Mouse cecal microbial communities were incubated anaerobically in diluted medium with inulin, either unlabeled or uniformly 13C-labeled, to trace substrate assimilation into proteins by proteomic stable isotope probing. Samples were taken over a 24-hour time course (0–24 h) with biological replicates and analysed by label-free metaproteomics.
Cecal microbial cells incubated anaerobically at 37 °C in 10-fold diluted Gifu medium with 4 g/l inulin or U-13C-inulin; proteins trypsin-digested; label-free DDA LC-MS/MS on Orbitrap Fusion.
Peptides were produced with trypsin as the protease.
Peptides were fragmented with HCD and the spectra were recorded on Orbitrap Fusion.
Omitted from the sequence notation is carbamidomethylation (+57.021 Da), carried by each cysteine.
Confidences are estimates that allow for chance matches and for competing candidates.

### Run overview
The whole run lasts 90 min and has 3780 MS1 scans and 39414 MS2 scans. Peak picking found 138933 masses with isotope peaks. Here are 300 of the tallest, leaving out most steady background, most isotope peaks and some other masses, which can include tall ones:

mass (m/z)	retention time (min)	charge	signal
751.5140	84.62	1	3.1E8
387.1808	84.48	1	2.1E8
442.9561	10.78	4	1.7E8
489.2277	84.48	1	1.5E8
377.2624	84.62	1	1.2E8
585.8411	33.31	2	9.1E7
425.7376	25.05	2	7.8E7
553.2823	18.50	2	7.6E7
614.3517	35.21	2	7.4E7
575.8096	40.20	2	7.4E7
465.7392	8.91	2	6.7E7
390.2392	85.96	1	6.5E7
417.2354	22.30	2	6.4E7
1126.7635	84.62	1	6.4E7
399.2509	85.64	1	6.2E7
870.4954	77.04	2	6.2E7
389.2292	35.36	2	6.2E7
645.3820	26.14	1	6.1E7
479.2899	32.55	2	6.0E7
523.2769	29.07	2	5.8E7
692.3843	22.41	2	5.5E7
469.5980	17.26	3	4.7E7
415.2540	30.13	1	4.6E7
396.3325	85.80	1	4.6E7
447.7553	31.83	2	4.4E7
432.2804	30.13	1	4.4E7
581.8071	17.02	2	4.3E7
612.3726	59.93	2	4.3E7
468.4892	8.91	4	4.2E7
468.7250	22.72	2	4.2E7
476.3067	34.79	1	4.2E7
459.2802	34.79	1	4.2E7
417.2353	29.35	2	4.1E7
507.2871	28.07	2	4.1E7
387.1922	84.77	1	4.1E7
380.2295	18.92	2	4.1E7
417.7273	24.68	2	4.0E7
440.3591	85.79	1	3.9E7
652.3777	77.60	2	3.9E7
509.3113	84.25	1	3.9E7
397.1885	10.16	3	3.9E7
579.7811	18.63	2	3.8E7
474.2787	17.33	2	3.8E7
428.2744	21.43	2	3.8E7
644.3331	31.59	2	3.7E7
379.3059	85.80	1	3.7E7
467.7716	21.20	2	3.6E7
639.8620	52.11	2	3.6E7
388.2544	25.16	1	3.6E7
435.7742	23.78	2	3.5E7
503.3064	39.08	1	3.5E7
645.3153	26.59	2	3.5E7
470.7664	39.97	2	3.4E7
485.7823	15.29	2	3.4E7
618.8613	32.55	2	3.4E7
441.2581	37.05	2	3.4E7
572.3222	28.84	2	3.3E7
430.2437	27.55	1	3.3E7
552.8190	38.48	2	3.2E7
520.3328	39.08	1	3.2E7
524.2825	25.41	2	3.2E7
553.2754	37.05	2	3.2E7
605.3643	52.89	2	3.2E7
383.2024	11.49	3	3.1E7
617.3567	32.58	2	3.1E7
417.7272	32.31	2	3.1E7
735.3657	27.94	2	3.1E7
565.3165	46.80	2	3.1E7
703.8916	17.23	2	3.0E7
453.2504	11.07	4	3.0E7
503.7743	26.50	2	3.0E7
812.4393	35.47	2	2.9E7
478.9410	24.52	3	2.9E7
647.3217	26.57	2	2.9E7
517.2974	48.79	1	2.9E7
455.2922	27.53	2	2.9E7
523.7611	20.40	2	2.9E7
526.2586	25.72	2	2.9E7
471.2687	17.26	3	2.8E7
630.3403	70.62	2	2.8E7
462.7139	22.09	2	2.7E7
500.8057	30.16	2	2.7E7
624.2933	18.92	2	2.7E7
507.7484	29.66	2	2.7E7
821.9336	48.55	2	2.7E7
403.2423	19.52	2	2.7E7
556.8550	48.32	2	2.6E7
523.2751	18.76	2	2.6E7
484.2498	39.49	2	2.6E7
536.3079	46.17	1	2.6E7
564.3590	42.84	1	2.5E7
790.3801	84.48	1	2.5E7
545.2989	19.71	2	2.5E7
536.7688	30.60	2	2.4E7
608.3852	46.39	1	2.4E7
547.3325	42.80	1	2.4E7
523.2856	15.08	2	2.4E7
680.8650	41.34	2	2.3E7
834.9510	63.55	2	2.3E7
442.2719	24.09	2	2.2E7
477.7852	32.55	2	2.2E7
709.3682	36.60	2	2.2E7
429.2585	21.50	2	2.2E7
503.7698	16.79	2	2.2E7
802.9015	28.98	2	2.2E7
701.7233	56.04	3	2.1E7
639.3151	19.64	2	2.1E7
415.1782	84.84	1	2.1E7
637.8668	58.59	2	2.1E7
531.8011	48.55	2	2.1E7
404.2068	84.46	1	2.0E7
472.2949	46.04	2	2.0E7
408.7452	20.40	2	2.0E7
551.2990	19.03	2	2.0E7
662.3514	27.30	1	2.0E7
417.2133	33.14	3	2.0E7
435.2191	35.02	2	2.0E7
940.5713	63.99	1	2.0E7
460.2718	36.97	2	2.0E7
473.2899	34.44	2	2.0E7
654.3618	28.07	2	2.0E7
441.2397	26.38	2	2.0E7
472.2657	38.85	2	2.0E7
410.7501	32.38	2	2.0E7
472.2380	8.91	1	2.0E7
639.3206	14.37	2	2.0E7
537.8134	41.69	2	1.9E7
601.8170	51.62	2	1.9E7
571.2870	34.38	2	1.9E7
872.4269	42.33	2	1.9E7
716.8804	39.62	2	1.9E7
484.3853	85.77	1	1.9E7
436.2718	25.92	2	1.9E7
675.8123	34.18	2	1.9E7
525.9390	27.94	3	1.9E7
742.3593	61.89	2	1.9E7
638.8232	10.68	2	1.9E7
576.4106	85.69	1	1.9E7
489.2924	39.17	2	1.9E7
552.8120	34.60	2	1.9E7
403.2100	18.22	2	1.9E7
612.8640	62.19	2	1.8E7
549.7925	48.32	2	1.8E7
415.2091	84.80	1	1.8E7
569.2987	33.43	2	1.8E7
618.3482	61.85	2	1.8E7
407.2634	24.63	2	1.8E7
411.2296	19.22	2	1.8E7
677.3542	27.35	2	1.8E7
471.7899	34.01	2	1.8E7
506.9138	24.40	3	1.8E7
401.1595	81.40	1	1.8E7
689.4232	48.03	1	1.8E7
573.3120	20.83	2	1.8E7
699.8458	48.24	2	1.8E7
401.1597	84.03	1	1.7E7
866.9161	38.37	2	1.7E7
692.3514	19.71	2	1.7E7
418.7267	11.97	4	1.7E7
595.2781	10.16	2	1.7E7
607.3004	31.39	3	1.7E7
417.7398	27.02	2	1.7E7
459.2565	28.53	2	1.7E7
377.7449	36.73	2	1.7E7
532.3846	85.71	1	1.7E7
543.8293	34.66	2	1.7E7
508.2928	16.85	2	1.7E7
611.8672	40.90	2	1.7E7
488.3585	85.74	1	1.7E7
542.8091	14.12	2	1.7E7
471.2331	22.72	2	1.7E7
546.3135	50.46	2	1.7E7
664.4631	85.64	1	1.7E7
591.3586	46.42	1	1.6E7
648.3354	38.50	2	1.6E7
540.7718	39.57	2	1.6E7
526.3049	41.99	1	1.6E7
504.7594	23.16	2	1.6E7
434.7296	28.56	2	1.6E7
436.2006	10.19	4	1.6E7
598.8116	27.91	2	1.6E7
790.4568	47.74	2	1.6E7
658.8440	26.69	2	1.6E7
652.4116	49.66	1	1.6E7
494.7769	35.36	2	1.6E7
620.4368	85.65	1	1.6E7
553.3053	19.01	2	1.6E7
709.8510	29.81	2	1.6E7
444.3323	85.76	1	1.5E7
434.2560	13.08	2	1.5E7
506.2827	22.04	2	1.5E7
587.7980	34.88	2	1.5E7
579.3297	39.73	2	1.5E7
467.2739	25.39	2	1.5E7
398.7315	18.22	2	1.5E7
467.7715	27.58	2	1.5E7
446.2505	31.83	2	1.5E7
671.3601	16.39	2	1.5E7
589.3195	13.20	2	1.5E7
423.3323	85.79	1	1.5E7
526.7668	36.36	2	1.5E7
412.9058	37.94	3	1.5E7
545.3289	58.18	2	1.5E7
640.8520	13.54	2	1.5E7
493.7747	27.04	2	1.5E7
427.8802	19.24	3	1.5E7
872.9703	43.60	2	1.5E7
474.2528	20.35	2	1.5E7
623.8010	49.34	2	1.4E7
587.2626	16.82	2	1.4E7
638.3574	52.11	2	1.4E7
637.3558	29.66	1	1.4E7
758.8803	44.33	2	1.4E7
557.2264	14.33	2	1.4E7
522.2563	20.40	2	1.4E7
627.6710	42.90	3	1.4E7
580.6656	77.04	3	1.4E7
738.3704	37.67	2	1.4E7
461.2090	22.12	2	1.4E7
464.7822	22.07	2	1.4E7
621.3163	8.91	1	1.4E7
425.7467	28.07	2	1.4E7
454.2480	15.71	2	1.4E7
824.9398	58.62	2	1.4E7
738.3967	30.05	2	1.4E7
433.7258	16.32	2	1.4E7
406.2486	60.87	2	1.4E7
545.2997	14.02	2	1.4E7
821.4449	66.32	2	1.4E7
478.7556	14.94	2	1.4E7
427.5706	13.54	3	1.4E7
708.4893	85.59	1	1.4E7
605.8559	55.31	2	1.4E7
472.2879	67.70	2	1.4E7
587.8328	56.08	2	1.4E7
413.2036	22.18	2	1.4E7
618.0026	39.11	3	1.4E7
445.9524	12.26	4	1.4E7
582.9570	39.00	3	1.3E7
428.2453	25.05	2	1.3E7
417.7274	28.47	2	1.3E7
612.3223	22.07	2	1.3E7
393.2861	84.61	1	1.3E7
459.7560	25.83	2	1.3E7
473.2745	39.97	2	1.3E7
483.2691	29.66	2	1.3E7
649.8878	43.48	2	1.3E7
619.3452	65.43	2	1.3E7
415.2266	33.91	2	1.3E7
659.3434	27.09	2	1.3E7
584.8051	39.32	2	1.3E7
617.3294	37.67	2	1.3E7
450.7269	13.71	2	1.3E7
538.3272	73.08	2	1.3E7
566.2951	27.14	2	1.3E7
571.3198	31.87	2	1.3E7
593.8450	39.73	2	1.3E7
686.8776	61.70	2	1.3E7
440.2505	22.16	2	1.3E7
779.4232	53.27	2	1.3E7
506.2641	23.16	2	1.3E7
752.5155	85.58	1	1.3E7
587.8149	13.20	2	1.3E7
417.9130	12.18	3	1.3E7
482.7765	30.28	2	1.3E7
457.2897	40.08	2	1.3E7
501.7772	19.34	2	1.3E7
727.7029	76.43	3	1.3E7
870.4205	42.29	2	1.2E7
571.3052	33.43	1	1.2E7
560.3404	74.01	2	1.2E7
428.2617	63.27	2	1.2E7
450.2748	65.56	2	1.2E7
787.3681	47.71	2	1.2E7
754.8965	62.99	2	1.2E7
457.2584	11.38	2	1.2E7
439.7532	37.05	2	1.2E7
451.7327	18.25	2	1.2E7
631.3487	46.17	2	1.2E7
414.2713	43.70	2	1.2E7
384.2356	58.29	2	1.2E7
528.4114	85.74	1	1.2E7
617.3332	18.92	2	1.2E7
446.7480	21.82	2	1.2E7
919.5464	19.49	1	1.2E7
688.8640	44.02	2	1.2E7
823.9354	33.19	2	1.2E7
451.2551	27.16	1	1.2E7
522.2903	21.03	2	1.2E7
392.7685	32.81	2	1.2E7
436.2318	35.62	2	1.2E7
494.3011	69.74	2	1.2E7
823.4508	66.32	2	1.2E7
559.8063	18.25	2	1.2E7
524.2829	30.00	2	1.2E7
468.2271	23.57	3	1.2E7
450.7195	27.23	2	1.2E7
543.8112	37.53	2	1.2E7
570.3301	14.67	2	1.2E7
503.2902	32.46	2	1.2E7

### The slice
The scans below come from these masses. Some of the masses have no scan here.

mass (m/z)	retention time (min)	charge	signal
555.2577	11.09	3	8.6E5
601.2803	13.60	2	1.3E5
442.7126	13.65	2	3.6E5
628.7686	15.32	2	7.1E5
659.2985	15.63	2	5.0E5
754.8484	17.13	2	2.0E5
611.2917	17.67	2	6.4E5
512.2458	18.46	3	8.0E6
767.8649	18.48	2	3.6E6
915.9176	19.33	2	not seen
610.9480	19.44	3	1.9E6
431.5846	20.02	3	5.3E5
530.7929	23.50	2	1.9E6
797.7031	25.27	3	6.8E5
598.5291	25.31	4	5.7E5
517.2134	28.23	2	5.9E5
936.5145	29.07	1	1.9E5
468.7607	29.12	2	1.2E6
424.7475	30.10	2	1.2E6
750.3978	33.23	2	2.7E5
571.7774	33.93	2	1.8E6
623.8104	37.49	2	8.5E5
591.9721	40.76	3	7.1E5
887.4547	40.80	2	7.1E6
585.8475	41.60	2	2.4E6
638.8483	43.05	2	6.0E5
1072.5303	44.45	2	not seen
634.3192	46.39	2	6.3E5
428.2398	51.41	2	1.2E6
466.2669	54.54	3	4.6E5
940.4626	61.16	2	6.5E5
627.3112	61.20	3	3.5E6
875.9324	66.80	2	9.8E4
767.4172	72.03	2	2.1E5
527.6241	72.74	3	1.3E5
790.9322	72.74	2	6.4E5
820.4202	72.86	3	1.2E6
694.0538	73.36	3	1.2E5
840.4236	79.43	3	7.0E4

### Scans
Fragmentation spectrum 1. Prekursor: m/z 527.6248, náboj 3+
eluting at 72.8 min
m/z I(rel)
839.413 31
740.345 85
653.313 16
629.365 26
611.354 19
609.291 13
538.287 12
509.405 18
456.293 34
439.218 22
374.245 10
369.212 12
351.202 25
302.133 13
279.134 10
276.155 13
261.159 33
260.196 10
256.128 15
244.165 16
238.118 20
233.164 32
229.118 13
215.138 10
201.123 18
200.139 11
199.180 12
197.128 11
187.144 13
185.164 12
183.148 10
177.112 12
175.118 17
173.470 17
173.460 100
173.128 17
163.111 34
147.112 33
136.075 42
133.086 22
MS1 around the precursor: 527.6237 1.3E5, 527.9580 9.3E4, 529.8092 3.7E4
Best match: IFIPASLVSDVYEK
Reliability: 99%
Could also be: none found
Ion assignments: immonium Y at 136.075; y1 at 147.112; internal SL-CO at 173.128; internal SL at 201.123; a2 at 233.164; internal PAS-H2O at 238.118; internal PAS at 256.128; b2 at 261.159; y2 at 276.155; internal VSD at 302.133; internal IPAS at 369.212; b3 at 374.245; y3 at 439.218; y4 at 538.287; b6-H2O at 611.354; b6 at 629.365; y5 at 653.313; y6 at 740.345; y7 at 839.413

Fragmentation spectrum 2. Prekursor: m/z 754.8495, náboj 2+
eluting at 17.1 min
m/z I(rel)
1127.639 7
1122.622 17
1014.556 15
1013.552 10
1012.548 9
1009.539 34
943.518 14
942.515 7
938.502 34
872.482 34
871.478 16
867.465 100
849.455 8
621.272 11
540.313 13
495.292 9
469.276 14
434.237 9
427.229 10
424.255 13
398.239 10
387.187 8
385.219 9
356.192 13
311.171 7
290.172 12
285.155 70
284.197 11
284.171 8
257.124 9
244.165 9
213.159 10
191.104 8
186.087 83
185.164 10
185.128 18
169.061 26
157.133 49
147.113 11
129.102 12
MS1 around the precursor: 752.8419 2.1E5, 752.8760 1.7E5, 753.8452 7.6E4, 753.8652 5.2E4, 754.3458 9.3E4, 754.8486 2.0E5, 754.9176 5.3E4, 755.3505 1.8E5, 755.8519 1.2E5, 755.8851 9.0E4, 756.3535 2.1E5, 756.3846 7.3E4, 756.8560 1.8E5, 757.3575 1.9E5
Best match: NAAIDSSNLTDEEK via the M+2 peak
Reliability: 60%
Could also be: something else - 40%
Ion assignments: y1-H2O at 129.102; y1 at 147.113; b2-NH3 at 169.061; b2 at 186.087; b3 at 257.124; y3-H2O at 387.187; y5 at 621.272

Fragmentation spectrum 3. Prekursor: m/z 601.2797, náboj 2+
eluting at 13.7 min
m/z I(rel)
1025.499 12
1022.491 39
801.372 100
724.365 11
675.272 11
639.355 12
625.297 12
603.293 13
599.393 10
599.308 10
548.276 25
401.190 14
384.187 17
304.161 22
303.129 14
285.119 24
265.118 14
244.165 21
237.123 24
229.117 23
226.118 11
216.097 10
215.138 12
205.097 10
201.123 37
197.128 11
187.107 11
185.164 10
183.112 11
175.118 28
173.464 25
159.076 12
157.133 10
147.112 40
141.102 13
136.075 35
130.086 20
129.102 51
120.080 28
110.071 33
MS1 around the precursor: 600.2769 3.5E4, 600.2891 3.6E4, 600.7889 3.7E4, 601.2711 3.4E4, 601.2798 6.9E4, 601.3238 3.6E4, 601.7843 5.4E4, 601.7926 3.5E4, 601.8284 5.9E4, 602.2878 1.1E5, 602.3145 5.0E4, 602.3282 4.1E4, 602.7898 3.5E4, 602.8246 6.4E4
Best match: FGSGEVTM(+15.99)TTR
Reliability: 80%
Could also be: something else - 20%
Ion assignments: immonium F at 120.080; y1 at 175.118; b2 at 205.097; y5 at 625.297; y6 at 724.365

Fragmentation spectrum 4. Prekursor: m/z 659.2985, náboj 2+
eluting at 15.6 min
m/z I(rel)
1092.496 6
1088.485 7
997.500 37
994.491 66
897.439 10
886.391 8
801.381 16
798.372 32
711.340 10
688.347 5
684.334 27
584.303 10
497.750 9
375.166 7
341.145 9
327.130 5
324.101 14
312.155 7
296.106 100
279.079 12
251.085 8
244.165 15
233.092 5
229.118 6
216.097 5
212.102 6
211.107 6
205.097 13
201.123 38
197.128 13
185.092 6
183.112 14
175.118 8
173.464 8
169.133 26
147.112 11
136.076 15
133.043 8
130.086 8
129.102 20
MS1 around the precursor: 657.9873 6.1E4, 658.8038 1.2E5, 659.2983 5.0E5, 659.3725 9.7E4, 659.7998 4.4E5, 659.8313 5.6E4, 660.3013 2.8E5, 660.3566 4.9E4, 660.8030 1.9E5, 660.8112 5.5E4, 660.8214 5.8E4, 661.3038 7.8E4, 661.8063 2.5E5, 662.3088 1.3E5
Best match: CYPVSGQTYSR
Reliability: 99%
Could also be: none found
Ion assignments: a1 at 133.043; immonium Y at 136.076; internal PV-CO at 169.133; y1 at 175.118; internal PV at 197.128; a2 at 296.106; b2 at 324.101; y9(2+) at 497.750; y6 at 711.340; y7 at 798.372; y8 at 897.439; y9 at 994.491

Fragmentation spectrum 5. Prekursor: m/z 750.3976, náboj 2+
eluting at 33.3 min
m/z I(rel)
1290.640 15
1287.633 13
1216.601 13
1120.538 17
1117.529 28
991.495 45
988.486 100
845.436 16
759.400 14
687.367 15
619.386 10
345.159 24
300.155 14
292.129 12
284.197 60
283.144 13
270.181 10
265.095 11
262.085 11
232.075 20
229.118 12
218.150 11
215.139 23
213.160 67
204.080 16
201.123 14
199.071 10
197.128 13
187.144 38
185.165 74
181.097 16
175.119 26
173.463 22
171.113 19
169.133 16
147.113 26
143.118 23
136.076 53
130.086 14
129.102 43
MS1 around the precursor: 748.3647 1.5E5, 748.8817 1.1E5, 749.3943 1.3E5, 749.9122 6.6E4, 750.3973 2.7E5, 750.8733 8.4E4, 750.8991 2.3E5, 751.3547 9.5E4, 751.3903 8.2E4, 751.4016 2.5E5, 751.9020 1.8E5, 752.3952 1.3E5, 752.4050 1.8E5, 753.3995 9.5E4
Best match: IVAVEPASCPSLTR
Reliability: 90%
Could also be: none found
Ion assignments: y1 at 175.119; a2 at 185.165; b2 at 213.160; internal VAV at 270.181; b3 at 284.197; internal AVE at 300.155; y9 at 988.486; y10 at 1117.529; y11 at 1216.601; y12 at 1287.633

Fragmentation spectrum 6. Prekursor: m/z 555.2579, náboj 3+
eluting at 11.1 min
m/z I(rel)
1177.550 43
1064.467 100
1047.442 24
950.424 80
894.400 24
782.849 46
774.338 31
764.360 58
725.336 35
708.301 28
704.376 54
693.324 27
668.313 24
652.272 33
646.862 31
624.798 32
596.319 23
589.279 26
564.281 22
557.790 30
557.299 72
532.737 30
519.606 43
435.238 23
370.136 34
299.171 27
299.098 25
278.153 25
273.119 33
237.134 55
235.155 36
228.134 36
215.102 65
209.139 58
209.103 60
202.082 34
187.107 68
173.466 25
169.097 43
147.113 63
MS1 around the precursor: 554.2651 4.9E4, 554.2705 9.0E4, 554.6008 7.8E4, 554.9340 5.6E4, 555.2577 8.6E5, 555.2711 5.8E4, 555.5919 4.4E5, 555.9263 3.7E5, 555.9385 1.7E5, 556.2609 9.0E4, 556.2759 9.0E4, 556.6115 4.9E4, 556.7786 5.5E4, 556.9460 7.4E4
Best match: VDNSALNGEAEECKK
Reliability: 99%
Could also be: none found
Ion assignments: y1 at 147.113; a2 at 187.107; internal NS at 202.082; b2 at 215.102; internal LN at 228.134; internal NSA at 273.119; internal ALN at 299.171; y3 at 435.238; y9(2+) at 532.737; y4 at 564.281; y10(2+) at 589.279; y11(2+) at 624.798; y12(2+) at 668.313; y5 at 693.324; y13(2+) at 725.336; y6 at 764.360; y14-NH3(2+) at 774.338; y14(2+) at 782.849; y8 at 950.424; y9-NH3 at 1047.442; y9 at 1064.467; y10 at 1177.550

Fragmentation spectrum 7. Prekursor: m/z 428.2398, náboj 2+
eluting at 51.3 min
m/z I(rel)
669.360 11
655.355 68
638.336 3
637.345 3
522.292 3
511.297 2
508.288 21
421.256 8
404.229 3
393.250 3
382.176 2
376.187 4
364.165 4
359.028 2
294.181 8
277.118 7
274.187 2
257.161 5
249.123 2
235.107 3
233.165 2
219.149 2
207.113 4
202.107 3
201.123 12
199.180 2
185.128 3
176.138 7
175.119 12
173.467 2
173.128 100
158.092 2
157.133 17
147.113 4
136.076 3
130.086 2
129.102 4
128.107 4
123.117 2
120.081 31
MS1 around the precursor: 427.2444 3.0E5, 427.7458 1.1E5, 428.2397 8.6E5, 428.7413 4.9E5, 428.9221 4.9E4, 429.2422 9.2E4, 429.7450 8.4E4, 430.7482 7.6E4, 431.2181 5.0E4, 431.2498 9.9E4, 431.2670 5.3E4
Best match: SIFSFVR
Reliability: 50%
Could also be: SLFSFVR - 50%
Ion assignments, taking the likeliest candidate: immonium F at 120.081; y1-NH3 at 158.092; a2 at 173.128; y1 at 175.119; b2 at 201.123; internal FS-CO at 207.113; internal FS at 235.107; y2-NH3 at 257.161; y2 at 274.187; internal FSF-H2O at 364.165; internal FSF at 382.176; y3-NH3 at 404.229; y3 at 421.256; y4 at 508.288; y5-H2O at 637.345; y5-NH3 at 638.336; y5 at 655.355

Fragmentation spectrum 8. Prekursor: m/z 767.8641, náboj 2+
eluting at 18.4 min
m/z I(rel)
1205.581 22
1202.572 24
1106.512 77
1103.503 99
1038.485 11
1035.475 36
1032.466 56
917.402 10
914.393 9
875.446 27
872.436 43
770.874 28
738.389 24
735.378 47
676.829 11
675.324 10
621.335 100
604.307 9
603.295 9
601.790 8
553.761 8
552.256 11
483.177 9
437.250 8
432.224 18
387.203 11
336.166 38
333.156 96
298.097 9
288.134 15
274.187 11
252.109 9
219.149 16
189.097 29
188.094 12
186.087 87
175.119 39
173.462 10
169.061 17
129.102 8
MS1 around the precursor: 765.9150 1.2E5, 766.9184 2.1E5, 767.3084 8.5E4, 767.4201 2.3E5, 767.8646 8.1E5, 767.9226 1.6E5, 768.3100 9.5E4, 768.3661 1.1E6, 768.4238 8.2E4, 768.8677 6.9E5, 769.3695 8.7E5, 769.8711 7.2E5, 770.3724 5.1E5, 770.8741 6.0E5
Best match: ANFVACHNPSYVR
Reliability: 99%
Could also be: none found
Ion assignments: b2-NH3 at 169.061; y1 at 175.119; b2 at 186.087; internal HN at 252.109; y2 at 274.187; internal CH at 298.097; b3 at 333.156; b4 at 432.224; y3 at 437.250; internal ACHN at 483.177; y9(2+) at 552.256; y10(2+) at 601.790; y5-NH3 at 604.307; y5 at 621.335; y11(2+) at 675.324; y6 at 735.378; y7 at 872.436; b8 at 914.393; y8 at 1032.466; y9 at 1103.503; y10 at 1202.572

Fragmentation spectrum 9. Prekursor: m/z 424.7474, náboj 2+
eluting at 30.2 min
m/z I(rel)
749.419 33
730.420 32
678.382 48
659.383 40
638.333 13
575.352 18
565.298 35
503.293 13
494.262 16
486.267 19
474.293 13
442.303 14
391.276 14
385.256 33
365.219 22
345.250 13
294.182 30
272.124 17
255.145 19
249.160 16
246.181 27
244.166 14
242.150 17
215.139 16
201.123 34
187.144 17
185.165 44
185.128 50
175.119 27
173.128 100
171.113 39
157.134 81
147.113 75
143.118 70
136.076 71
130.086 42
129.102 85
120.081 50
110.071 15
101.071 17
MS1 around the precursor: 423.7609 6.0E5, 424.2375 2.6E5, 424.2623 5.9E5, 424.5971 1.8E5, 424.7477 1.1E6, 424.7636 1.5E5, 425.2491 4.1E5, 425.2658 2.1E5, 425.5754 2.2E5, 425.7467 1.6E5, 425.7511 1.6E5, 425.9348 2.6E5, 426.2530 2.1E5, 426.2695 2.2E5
Best match: VALAEAFK
Reliability: 99%
Could also be: none found
Ion assignments: immonium F at 120.081; y1-H2O at 129.102; y1-NH3 at 130.086; a2 at 143.118; y1 at 147.113; b2 at 171.113; internal AEA at 272.124; y2 at 294.182; y3 at 365.219; y4 at 494.262; y5 at 565.298; y6 at 678.382; y7 at 749.419

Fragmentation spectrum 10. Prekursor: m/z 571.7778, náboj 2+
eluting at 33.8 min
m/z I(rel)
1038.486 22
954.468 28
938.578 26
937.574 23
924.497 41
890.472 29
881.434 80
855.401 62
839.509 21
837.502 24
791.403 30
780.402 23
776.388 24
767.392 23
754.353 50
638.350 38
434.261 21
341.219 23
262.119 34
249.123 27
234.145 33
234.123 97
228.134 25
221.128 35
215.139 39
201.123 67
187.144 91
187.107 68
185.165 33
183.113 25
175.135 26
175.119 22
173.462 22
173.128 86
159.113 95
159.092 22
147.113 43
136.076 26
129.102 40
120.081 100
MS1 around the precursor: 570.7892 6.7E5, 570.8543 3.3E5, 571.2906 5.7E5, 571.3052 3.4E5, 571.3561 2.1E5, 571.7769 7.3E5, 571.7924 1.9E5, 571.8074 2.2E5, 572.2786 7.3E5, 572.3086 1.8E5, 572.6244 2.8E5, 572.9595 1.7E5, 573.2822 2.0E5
Best match: NFNEGFSISK
Reliability: 99%
Could also be: none found
Ion assignments: immonium F at 120.081; y1-H2O at 129.102; y1 at 147.113; a2 at 234.123; y2 at 234.145; b2 at 262.119; y4 at 434.261; y6 at 638.350; y7 at 767.392; y8 at 881.434

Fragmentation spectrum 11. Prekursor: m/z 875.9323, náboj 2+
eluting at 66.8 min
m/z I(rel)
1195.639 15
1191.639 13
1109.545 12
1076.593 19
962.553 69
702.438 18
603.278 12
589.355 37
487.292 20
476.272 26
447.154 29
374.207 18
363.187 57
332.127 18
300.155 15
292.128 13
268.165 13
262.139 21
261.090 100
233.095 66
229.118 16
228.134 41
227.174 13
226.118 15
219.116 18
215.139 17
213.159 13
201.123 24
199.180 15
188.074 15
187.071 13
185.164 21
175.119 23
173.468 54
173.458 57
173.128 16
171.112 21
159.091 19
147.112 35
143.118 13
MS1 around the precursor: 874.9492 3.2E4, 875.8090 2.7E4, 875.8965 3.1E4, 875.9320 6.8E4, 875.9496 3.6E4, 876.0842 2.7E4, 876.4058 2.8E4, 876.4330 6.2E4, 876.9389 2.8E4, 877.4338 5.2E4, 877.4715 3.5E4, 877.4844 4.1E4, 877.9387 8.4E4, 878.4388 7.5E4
Best match: MEADLDNPYILITDK
Reliability: 99%
Could also be: none found
Ion assignments: y1 at 147.112; internal AD at 187.071; internal IL-CO at 199.180; internal DL-CO at 201.123; internal IT at 215.139; internal IL at 227.174; internal DL at 229.118; a2 at 233.095; b2 at 261.090; y2 at 262.139; internal ADL at 300.155; b3 at 332.127; y3 at 363.187; internal PYI at 374.207; b4 at 447.154; y4 at 476.272; internal PYIL at 487.292; y5 at 589.355; y6 at 702.438; y8 at 962.553; y9 at 1076.593

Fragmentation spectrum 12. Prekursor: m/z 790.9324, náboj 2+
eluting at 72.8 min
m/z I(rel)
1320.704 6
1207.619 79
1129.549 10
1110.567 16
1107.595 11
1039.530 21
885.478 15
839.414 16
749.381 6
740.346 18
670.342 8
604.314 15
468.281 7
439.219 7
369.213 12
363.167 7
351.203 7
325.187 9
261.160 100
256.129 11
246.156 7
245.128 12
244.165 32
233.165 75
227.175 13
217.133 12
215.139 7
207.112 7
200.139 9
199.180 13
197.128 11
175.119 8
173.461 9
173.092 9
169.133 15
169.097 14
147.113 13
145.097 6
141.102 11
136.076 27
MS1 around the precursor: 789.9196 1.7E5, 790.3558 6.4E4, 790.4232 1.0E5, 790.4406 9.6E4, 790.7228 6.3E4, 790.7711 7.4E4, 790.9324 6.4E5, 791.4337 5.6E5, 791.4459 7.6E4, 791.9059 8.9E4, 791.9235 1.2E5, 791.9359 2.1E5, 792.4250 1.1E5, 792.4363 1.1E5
The same neutral mass as scan 1, in a different charge state and at about the same time. Recurring here: scan 1's b2, y1, y3, y6 and y7.
Best match: IFIPASLVSDVYEK
Reliability: 99%
Could also be: none found
Ion assignments: immonium Y at 136.076; internal PA-CO at 141.102; y1 at 147.113; internal PA at 169.097; a2 at 233.165; internal PAS at 256.129; b2 at 261.160; internal IPAS at 369.213; y3 at 439.219; internal PASLV at 468.281; y11(2+) at 604.314; y6 at 740.346; y7 at 839.414; y9 at 1039.530; y10 at 1110.567; y11 at 1207.619; y12 at 1320.704

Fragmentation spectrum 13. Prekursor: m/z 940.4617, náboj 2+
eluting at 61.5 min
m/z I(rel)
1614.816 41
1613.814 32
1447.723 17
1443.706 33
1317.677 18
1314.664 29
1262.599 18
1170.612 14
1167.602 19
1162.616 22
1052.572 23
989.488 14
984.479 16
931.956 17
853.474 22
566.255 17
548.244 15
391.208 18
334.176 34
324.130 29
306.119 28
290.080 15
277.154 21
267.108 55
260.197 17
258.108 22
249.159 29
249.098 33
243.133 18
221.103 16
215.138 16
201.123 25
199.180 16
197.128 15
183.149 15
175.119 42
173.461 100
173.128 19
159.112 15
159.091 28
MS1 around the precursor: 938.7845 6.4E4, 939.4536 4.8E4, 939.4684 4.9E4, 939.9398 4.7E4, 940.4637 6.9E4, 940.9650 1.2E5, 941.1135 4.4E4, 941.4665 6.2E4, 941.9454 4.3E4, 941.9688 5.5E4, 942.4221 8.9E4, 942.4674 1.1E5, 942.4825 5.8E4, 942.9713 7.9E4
Best match: EHGLEFDQAYTSLLTR
Reliability: 99%
Could also be: none found
Ion assignments: y1 at 175.119; b2-H2O at 249.098; b2 at 267.108; b3-H2O at 306.119; b3 at 324.130; b5-H2O at 548.244; b5 at 566.255; y7 at 853.474; precursor-NH3(2+) at 931.956; y9 at 1052.572; y10 at 1167.602; y11 at 1314.664; y12 at 1443.706; y14 at 1613.814; y14 iso1 at 1614.816

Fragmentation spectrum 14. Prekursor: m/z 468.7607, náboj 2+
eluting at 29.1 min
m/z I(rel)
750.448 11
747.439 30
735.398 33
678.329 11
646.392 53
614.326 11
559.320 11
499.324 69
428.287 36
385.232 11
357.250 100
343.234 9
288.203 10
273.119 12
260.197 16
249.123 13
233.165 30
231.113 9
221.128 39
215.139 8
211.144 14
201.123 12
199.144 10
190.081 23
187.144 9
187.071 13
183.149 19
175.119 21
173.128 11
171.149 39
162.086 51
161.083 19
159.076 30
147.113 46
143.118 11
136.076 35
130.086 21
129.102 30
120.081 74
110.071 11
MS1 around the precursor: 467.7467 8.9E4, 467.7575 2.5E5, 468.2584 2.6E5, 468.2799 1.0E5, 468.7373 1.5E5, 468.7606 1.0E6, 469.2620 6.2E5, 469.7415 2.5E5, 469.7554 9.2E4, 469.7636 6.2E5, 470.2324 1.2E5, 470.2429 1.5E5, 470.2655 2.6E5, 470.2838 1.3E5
Best match: DATFAAPLK via the M+3 peak
Reliability: 99%
Could also be: none found
Ion assignments: immonium F at 120.081; y1-H2O at 129.102; y1-NH3 at 130.086; y1 at 147.113; a2 at 159.076; internal PL-CO at 183.149; b2 at 187.071; internal PL at 211.144; internal TF-CO at 221.128; internal TF-H2O at 231.113; internal TF at 249.123; y2 at 260.197; y3 at 357.250; y4 at 428.287; y5 at 499.324; y6 at 646.392; y7 at 747.439

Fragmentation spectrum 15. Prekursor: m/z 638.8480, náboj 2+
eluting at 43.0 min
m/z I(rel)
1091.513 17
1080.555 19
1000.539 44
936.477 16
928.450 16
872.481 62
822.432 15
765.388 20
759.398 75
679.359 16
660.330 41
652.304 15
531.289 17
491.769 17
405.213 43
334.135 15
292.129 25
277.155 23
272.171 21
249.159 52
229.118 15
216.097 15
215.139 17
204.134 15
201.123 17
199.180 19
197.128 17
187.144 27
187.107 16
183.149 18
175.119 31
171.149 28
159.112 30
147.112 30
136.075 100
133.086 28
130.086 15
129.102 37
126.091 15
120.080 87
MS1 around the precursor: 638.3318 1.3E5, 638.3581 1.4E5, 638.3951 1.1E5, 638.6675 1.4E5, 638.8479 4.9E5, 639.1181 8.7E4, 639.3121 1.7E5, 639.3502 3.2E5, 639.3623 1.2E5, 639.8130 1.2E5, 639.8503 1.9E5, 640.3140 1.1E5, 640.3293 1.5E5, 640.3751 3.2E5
Best match: IYQIVEEINR
Reliability: 99%
Could also be: none found
Ion assignments: immonium Y at 136.075; y1 at 175.119; internal VE-CO at 201.123; internal VE at 229.118; a2 at 249.159; b2 at 277.155; internal YQ at 292.129; b3 at 405.213; y8-H2O(2+) at 491.769; y4 at 531.289; y5 at 660.330; y6 at 759.398; y7 at 872.481; y8 at 1000.539

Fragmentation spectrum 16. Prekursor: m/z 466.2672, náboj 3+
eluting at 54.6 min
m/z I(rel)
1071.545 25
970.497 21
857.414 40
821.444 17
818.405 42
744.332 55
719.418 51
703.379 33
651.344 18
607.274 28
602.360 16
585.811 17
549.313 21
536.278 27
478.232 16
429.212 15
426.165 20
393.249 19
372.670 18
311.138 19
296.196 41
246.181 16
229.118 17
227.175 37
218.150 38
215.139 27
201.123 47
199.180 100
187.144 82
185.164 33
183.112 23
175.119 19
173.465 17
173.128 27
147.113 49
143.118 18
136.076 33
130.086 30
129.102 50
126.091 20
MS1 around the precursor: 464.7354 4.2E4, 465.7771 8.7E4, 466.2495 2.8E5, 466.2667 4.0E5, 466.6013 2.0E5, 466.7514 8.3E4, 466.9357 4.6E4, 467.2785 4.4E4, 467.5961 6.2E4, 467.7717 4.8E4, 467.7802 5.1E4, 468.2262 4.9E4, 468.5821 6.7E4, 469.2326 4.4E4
Best match: ILVTLLHEMEAK
Reliability: 99%
Could also be: none found
Ion assignments: y1-H2O at 129.102; y1-NH3 at 130.086; y1 at 147.113; internal TL-CO at 187.144; a2 at 199.180; y2-NH3 at 201.123; internal TL at 215.139; y2 at 218.150; b2 at 227.175; y6(2+) at 372.670; y7(2+) at 429.212; y4 at 478.232; y9(2+) at 536.278; y10(2+) at 585.811; y5 at 607.274; y6 at 744.332; y7 at 857.414; y8 at 970.497; y9 at 1071.545

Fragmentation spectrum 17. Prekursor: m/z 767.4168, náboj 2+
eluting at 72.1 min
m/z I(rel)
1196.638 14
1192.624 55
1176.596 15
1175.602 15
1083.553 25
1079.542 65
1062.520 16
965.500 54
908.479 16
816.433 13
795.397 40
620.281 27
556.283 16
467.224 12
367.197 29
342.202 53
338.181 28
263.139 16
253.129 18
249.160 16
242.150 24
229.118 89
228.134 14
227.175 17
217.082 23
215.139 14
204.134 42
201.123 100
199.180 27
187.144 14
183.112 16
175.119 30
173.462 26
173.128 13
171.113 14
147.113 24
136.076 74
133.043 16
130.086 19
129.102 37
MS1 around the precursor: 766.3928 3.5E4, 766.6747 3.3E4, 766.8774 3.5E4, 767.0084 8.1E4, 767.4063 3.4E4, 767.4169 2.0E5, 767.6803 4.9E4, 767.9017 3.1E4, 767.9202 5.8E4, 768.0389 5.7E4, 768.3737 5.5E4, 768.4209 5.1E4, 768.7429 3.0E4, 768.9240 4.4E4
Best match: DIILNGLTNLEYR
Reliability: 99%
Could also be: none found
Ion assignments: immonium Y at 136.076; internal GL at 171.113; y1 at 175.119; internal LT-CO at 187.144; internal II-CO at 199.180; a2 at 201.123; internal LT at 215.139; internal II at 227.175; internal LN at 228.134; b2 at 229.118; y2 at 338.181; b3 at 342.202; y3 at 467.224; y6 at 795.397; y7 at 908.479; y8 at 965.500; y9-NH3 at 1062.520; y9 at 1079.542; y10-NH3 at 1175.602; y10-NH3 iso1 at 1176.596; y10 at 1192.624; b11 at 1196.638

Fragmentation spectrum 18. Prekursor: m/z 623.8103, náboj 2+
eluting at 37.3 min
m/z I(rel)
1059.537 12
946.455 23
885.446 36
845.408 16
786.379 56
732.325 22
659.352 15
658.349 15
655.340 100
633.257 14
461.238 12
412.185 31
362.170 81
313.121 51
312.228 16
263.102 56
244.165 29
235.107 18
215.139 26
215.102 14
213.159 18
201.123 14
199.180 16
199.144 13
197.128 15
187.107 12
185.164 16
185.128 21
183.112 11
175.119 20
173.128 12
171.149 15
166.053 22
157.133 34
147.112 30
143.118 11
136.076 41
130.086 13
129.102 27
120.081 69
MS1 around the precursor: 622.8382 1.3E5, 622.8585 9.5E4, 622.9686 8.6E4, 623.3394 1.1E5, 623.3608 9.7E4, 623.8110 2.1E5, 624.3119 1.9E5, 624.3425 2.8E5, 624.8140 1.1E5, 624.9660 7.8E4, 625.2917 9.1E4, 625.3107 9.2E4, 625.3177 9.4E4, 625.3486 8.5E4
Best match: FDVVMPADQPK
Reliability: 99%
Could also be: none found
Ion assignments: immonium F at 120.081; y1-H2O at 129.102; y1-NH3 at 130.086; y1 at 147.112; internal VV-CO at 171.149; internal DV-CO at 187.107; internal VV at 199.144; internal DV at 215.102; a2 at 235.107; y2 at 244.165; b2 at 263.102; b3 at 362.170; b4 at 461.238; y6 at 655.340; y7 at 786.379; y8 at 885.446

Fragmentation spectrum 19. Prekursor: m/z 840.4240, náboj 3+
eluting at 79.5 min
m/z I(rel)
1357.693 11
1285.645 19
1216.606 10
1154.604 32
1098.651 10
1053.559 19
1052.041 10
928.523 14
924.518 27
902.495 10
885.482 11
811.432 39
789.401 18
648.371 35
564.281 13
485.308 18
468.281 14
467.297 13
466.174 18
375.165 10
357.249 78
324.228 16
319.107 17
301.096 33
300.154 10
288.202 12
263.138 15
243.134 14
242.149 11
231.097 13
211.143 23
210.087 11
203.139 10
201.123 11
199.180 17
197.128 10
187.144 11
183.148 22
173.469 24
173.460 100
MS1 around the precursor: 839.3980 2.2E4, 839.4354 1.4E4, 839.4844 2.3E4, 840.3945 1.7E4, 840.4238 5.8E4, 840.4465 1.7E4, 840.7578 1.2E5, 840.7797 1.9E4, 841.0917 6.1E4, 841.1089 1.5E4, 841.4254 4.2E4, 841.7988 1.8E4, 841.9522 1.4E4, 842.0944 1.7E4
Best match: ASCFPILTATTAMTELYYQPLK
Reliability: 99%
Could also be: none found
Ion assignments: internal PI-CO at 183.148; internal PI at 211.143; internal TE at 231.097; internal EL at 243.134; b3-H2O at 301.096; b3 at 319.107; internal PIL at 324.228; y3 at 357.249; b4 at 466.174; y4-H2O at 467.297; y4-NH3 at 468.281; y4 at 485.308; y5 at 648.371; b7 at 789.401; y6 at 811.432; y7 at 924.518; y8 at 1053.559; y9 at 1154.604; b12-H2O at 1216.606; y10 at 1285.645

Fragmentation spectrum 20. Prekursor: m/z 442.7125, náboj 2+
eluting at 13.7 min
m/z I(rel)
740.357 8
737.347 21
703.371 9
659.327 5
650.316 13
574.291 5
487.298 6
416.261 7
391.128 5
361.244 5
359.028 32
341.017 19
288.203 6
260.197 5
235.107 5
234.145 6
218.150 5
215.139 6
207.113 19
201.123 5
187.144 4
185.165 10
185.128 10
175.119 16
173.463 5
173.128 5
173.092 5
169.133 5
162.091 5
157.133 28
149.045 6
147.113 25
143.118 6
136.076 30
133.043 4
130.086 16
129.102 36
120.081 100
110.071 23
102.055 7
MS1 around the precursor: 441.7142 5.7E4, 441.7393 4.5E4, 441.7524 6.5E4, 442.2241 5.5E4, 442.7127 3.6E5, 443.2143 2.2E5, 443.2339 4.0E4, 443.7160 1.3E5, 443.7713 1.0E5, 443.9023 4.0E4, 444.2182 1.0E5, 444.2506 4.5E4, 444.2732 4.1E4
Best match: FSCETIK
Reliability: 85%
Could also be: something else - 15%
Ion assignments: immonium E at 102.055; immonium F at 120.081; y1-H2O at 129.102; y1-NH3 at 130.086; immonium C(cam) at 133.043; y1 at 147.113; a2 at 207.113; b2 at 235.107; y2 at 260.197; y3 at 361.244; internal CET at 391.128; y5 at 650.316; y6 at 737.347

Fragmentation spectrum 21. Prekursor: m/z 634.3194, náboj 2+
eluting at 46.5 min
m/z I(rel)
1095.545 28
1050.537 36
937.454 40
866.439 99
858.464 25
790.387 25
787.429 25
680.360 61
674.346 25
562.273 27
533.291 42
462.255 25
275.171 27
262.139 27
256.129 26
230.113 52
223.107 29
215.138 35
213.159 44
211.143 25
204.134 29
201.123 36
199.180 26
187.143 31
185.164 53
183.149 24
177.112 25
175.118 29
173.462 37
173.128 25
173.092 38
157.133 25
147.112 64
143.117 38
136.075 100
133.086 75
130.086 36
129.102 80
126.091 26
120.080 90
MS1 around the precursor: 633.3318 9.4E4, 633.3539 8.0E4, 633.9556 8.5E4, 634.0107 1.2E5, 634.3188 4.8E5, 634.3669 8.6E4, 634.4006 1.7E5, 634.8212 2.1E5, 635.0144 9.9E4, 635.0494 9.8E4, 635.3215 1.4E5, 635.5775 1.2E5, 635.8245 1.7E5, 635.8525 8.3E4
Best match: ATTQWFASIDK
Reliability: 99%
Could also be: none found
Ion assignments: immonium F at 120.080; y1-H2O at 129.102; y1-NH3 at 130.086; y1 at 147.112; b2 at 173.092; b3-H2O at 256.129; y2 at 262.139; y4 at 462.255; y5 at 533.291; y6 at 680.360; y7 at 866.439; y9 at 1095.545

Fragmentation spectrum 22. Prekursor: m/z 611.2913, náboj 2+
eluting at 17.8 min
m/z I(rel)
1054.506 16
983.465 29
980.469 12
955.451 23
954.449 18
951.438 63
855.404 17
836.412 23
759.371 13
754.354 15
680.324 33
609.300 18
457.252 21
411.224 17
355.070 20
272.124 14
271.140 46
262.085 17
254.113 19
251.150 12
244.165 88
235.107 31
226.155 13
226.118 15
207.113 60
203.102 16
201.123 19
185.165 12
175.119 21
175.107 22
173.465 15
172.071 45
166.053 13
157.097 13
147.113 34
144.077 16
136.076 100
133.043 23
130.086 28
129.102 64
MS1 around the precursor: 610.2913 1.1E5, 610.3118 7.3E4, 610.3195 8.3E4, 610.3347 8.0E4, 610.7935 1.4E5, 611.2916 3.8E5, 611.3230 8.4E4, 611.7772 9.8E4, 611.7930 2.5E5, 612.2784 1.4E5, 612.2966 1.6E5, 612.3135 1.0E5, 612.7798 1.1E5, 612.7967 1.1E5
Best match: NGVDGVYSADPK
Reliability: 99%
Could also be: none found
Ion assignments: y1-H2O at 129.102; y1-NH3 at 130.086; immonium Y at 136.076; a2 at 144.077; y1 at 147.113; internal GV at 157.097; b2 at 172.071; y2-H2O at 226.155; y2 at 244.165; b3-NH3 at 254.113; b3 at 271.140; internal GVD at 272.124; y6 at 680.324; y8 at 836.412; y9 at 951.438

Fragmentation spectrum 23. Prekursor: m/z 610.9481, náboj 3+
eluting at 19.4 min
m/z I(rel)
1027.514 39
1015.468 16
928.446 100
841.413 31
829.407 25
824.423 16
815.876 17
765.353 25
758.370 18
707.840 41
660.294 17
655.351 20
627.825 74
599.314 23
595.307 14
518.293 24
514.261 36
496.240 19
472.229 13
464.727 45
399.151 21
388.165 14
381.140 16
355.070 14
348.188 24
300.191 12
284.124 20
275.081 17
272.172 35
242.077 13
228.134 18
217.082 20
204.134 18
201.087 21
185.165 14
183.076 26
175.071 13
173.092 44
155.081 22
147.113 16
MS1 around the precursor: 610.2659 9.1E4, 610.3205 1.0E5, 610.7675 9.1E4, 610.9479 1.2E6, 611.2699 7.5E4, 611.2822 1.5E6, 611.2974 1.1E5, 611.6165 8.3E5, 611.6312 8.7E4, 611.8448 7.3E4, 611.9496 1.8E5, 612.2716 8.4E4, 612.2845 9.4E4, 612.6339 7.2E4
Best match: EATDCGGLVSGEHGIGSGK
Reliability: 99%
Could also be: none found
Ion assignments: y1 at 147.113; a2 at 173.092; b2-H2O at 183.076; b2 at 201.087; y2 at 204.134; internal TD at 217.082; internal GGL at 228.134; internal CGG at 275.081; b3-H2O at 284.124; internal LVS at 300.191; y4 at 348.188; internal CGGL at 388.165; b4-H2O at 399.151; y10(2+) at 464.727; y11(2+) at 514.261; y6 at 518.293; y13(2+) at 599.314; y14(2+) at 627.825; y7 at 655.351; y15(2+) at 707.840; y16(2+) at 765.353; y17(2+) at 815.876; y9 at 841.413; y10 at 928.446; y11 at 1027.514

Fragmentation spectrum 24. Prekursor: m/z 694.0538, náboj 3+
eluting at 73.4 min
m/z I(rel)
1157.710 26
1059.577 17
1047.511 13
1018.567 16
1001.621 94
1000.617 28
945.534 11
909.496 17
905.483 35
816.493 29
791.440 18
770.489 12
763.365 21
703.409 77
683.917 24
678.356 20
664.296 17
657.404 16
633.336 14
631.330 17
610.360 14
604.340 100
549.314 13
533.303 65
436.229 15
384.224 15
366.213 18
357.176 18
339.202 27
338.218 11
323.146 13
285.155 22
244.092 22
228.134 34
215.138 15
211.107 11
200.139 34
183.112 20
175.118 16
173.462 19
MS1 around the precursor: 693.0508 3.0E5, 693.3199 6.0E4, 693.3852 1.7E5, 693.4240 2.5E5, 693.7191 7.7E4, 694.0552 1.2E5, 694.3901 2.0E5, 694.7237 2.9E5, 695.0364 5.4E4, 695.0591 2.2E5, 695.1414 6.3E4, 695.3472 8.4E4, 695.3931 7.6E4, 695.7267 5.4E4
Best match: NAHIIELNINELVAGTSLR via the M+3 peak
Reliability: 99%
Could also be: none found
Ion assignments: y1 at 175.118; internal LN-CO at 200.139; internal LN at 228.134; internal NE at 244.092; b3 at 323.146; internal ELN at 357.176; b4 at 436.229; y5 at 533.303; b5 at 549.314; y6 at 604.340; b11(2+) at 631.330; b6 at 678.356; y7 at 703.409; b7 at 791.440; y8 at 816.493; b8 at 905.483; y9 at 945.534; b9 at 1018.567; y10 at 1059.577

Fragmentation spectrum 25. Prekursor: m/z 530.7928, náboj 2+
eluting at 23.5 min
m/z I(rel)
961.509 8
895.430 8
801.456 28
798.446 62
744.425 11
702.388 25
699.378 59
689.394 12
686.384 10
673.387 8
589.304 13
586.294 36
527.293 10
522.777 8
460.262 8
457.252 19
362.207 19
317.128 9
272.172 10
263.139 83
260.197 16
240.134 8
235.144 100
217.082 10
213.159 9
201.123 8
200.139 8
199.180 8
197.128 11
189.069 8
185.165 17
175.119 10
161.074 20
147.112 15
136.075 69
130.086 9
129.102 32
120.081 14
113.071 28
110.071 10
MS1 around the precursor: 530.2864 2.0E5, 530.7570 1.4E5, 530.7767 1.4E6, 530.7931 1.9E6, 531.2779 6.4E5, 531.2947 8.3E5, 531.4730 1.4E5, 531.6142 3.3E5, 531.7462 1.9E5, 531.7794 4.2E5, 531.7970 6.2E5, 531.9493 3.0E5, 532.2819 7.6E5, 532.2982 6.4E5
Best match: VYVLEANPR
Reliability: 99%
Could also be: none found
Ion assignments: immonium Y at 136.075; y1 at 175.119; internal VL-CO at 185.165; internal VL at 213.159; a2 at 235.144; b2 at 263.139; y2 at 272.172; b3 at 362.207; y4 at 457.252; y5 at 586.294; y6 at 699.378; y7 at 798.446; y8 at 961.509

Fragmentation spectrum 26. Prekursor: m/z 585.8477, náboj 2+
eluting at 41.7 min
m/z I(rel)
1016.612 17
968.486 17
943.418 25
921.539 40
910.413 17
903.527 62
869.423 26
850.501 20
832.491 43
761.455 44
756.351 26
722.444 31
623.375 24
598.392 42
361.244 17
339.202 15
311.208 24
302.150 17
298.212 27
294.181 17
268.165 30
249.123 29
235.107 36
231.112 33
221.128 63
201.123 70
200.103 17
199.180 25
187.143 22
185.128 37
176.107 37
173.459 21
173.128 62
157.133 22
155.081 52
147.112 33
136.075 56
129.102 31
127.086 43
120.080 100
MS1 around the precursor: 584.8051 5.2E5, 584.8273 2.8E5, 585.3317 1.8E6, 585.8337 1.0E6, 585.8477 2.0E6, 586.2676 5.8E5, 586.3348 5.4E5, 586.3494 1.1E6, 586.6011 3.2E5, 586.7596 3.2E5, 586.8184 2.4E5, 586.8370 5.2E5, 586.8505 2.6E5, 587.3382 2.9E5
Best match: GPLAAYPVVGVK
Reliability: 99%
Could also be: none found
Ion assignments: a2 at 127.086; y1-H2O at 129.102; immonium Y at 136.075; y1 at 147.112; b2 at 155.081; b3 at 268.165; a4 at 311.208; b4 at 339.202; y6 at 598.392; y7 at 761.455; y8 at 832.491; y9 at 903.527; y10 at 1016.612
Another precursor seems to contribute: FTAQVYVLTK, charge 2, m/z 585.33; its peaks: b2 at 249.123; y3 at 361.244; y5 at 623.375; y6 at 722.444; y7 at 850.501; y8 at 921.539

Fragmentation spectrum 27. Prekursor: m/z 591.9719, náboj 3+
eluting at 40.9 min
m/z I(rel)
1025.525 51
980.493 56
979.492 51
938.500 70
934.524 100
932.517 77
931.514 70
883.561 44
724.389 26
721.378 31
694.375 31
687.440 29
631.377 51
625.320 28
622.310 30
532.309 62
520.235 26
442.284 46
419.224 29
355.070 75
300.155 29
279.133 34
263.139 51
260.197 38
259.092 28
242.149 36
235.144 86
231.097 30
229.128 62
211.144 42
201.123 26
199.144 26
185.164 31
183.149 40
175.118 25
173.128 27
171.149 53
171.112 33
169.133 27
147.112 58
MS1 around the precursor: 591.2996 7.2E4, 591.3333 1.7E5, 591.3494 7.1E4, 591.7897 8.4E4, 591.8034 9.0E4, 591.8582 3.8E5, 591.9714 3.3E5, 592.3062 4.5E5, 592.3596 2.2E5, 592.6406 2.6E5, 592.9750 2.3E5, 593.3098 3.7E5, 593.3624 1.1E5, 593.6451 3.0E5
Best match: VYTGSLQSGSYVLNASK
Reliability: 90%
Could also be: none found
Ion assignments: y1 at 147.112; a2 at 235.144; b2 at 263.139; y4 at 419.224; y5 at 532.309; y12-NH3(2+) at 625.320; y6 at 631.377; y9 at 938.500; y10 at 1025.525

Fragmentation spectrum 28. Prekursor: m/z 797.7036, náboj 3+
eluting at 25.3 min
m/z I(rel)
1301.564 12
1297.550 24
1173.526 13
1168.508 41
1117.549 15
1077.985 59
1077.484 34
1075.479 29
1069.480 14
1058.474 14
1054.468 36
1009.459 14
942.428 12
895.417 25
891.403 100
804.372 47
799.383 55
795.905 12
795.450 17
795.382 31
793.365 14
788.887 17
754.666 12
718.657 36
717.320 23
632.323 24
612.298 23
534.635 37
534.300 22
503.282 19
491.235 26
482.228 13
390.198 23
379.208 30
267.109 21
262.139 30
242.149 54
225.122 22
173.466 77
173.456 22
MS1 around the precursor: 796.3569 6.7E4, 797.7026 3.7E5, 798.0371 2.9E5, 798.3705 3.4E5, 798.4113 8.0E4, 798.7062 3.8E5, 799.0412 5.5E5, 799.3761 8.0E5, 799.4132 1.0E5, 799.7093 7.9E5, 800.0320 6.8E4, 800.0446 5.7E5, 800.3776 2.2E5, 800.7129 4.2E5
Best match: IQHETDKEIENYSGDELQDK
Reliability: 99%
Could also be: none found
Ion assignments: b2-NH3 at 225.122; b2 at 242.149; y2 at 262.139; internal HE at 267.109; b3 at 379.208; y3 at 390.198; b8-H2O(2+) at 482.228; b8(2+) at 491.235; y4 at 503.282; b10(2+) at 612.298; y5 at 632.323; y18(3+) at 717.320; y7 at 804.372; y8 at 891.403; y16(2+) at 942.428; y9 at 1054.468; y18(2+) at 1075.479; y10 at 1168.508; y11 at 1297.550

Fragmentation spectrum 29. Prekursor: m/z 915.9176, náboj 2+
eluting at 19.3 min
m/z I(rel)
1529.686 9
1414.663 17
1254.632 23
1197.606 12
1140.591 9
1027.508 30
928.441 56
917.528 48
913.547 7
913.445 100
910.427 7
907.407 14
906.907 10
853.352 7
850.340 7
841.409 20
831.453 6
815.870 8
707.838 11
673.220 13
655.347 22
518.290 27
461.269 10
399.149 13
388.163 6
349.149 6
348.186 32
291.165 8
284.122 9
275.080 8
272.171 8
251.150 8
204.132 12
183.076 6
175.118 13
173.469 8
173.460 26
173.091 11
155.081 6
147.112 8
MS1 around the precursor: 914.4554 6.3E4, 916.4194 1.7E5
The same neutral mass as scan 23, at another charge and at about the same time. The peaks in common include scan 23's y4, y6, y7, y9, y10, y11, y15(2+) and y17(2+).
Best match: EATDCGGLVSGEHGIGSGK
Reliability: 99%
Could also be: none found
Ion assignments: y1 at 147.112; a2 at 173.091; b2-H2O at 183.076; y2 at 204.132; internal CGG at 275.080; b3-H2O at 284.122; y3 at 291.165; y4 at 348.186; internal CGGL at 388.163; b4-H2O at 399.149; y5 at 461.269; y6 at 518.290; y7 at 655.347; b7-H2O at 673.220; y15(2+) at 707.838; y17(2+) at 815.870; y9 at 841.409; precursor-H2O(2+) at 906.907; precursor-H2O(2+) iso1 at 907.407; y10-H2O at 910.427; y10 at 928.441; y11 at 1027.508; y12 at 1140.591; y13 at 1197.606; y14 at 1254.632; y15 at 1414.663; y16 at 1529.686

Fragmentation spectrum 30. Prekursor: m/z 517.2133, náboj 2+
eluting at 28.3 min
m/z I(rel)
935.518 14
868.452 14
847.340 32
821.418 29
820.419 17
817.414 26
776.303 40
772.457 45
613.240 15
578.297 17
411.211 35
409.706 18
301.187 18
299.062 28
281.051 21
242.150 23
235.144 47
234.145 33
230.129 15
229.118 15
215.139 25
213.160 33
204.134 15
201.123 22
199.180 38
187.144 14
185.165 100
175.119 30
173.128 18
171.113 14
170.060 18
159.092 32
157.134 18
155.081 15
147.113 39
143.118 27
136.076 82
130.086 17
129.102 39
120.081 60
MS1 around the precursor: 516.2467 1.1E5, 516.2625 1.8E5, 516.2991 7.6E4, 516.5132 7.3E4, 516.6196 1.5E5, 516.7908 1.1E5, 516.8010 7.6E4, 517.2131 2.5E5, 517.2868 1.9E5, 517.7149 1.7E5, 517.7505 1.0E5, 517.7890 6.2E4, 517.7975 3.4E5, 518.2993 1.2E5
Best match: WAYDCYR
Reliability: 95%
Could also be: none found
Ion assignments: immonium Y at 136.076; immonium W at 159.092; y1 at 175.119; a2 at 230.129; y4 at 613.240; y5 at 776.303; y6 at 847.340

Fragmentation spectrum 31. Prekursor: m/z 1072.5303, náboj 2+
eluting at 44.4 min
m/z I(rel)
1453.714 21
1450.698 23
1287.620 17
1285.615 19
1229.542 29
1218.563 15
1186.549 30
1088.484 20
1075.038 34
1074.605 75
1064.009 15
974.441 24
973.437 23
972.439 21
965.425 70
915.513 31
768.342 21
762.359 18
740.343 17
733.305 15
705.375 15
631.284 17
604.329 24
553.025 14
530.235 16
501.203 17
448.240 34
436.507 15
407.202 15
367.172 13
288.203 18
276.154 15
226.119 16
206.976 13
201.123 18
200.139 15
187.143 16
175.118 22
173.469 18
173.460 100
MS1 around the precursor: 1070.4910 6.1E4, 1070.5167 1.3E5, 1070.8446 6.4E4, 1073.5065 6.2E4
Best match: GATHYTHWFQPLTGVTAEK
Reliability: 99%
Could also be: none found
Ion assignments: y2 at 276.154; b4 at 367.172; y4 at 448.240; b5 at 530.235; y6 at 604.329; b6 at 631.284; y7 at 705.375; a7 at 740.343; b13-NH3(2+) at 762.359; b7 at 768.342; y9 at 915.513; precursor-NH3(2+) at 1064.009; b10 at 1229.542

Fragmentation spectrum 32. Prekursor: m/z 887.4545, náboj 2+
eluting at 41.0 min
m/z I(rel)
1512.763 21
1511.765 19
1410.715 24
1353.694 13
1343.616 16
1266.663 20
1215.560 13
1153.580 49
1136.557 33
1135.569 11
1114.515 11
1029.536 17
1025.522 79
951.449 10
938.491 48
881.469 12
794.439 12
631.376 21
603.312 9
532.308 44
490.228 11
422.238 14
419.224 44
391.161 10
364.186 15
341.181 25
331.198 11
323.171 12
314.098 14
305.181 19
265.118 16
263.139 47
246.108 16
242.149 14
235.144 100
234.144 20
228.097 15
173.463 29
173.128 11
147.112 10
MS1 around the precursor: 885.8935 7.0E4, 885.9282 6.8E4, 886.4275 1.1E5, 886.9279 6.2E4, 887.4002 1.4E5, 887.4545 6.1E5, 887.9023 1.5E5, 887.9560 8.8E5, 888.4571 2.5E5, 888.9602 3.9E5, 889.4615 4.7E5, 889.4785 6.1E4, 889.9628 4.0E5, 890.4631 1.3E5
Same neutral mass as scan 27, at another charge and at about the same time. Shared peaks include scan 27's b2, y1, y4, y5, y6, y9 and y10.
Best match: VYTGSLQSGSYVLNASK
Reliability: 99%
Could also be: none found
Ion assignments: y1 at 147.112; internal TGS-H2O at 228.097; y2 at 234.144; a2 at 235.144; internal LQ at 242.149; internal TGS at 246.108; b2 at 263.139; internal YT at 265.118; y3 at 305.181; b3 at 364.186; y4 at 419.224; b5-H2O at 490.228; y5 at 532.308; b6-H2O at 603.312; y6 at 631.376; y7 at 794.439; y8 at 881.469; y9 at 938.491; y10 at 1025.522; y11-H2O at 1135.569; y11-NH3 at 1136.557; y11 at 1153.580; y12 at 1266.663; y13 at 1353.694; y14 at 1410.715; y15 at 1511.765; y15 iso1 at 1512.763

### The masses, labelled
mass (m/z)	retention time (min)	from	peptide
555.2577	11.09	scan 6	VDNSALNGEAEECKK
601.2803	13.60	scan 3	FGSGEVTM(+15.99)TTR (uncertain)
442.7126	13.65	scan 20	FSCETIK
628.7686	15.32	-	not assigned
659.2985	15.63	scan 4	CYPVSGQTYSR
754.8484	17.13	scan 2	NAAIDSSNLTDEEK via the M+2 peak (uncertain)
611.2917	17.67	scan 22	NGVDGVYSADPK
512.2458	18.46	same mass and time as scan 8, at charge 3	ANFVACHNPSYVR
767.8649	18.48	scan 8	ANFVACHNPSYVR
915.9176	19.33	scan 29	EATDCGGLVSGEHGIGSGK
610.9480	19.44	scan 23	EATDCGGLVSGEHGIGSGK
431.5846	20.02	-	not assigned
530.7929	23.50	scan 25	VYVLEANPR
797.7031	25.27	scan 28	IQHETDKEIENYSGDELQDK
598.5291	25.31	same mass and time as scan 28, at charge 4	IQHETDKEIENYSGDELQDK
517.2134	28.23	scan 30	WAYDCYR
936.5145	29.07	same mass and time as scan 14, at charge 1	DATFAAPLK via the M+3 peak
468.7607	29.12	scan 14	DATFAAPLK via the M+3 peak
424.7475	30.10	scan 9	VALAEAFK
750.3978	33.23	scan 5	IVAVEPASCPSLTR
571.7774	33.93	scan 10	NFNEGFSISK
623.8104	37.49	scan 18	FDVVMPADQPK
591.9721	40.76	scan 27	VYTGSLQSGSYVLNASK
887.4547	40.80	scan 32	VYTGSLQSGSYVLNASK
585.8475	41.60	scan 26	GPLAAYPVVGVK
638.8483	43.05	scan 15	IYQIVEEINR
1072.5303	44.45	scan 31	GATHYTHWFQPLTGVTAEK
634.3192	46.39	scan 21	ATTQWFASIDK
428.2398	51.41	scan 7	SIFSFVR (I or L uncertain)
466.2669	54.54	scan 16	ILVTLLHEMEAK
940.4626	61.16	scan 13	EHGLEFDQAYTSLLTR
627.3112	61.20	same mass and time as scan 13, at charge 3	EHGLEFDQAYTSLLTR
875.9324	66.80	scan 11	MEADLDNPYILITDK
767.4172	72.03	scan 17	DIILNGLTNLEYR
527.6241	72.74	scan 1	IFIPASLVSDVYEK
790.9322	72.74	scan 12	IFIPASLVSDVYEK
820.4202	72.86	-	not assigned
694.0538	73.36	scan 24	NAHIIELNINELVAGTSLR via the M+3 peak
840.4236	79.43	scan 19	ASCFPILTATTAMTELYYQPLK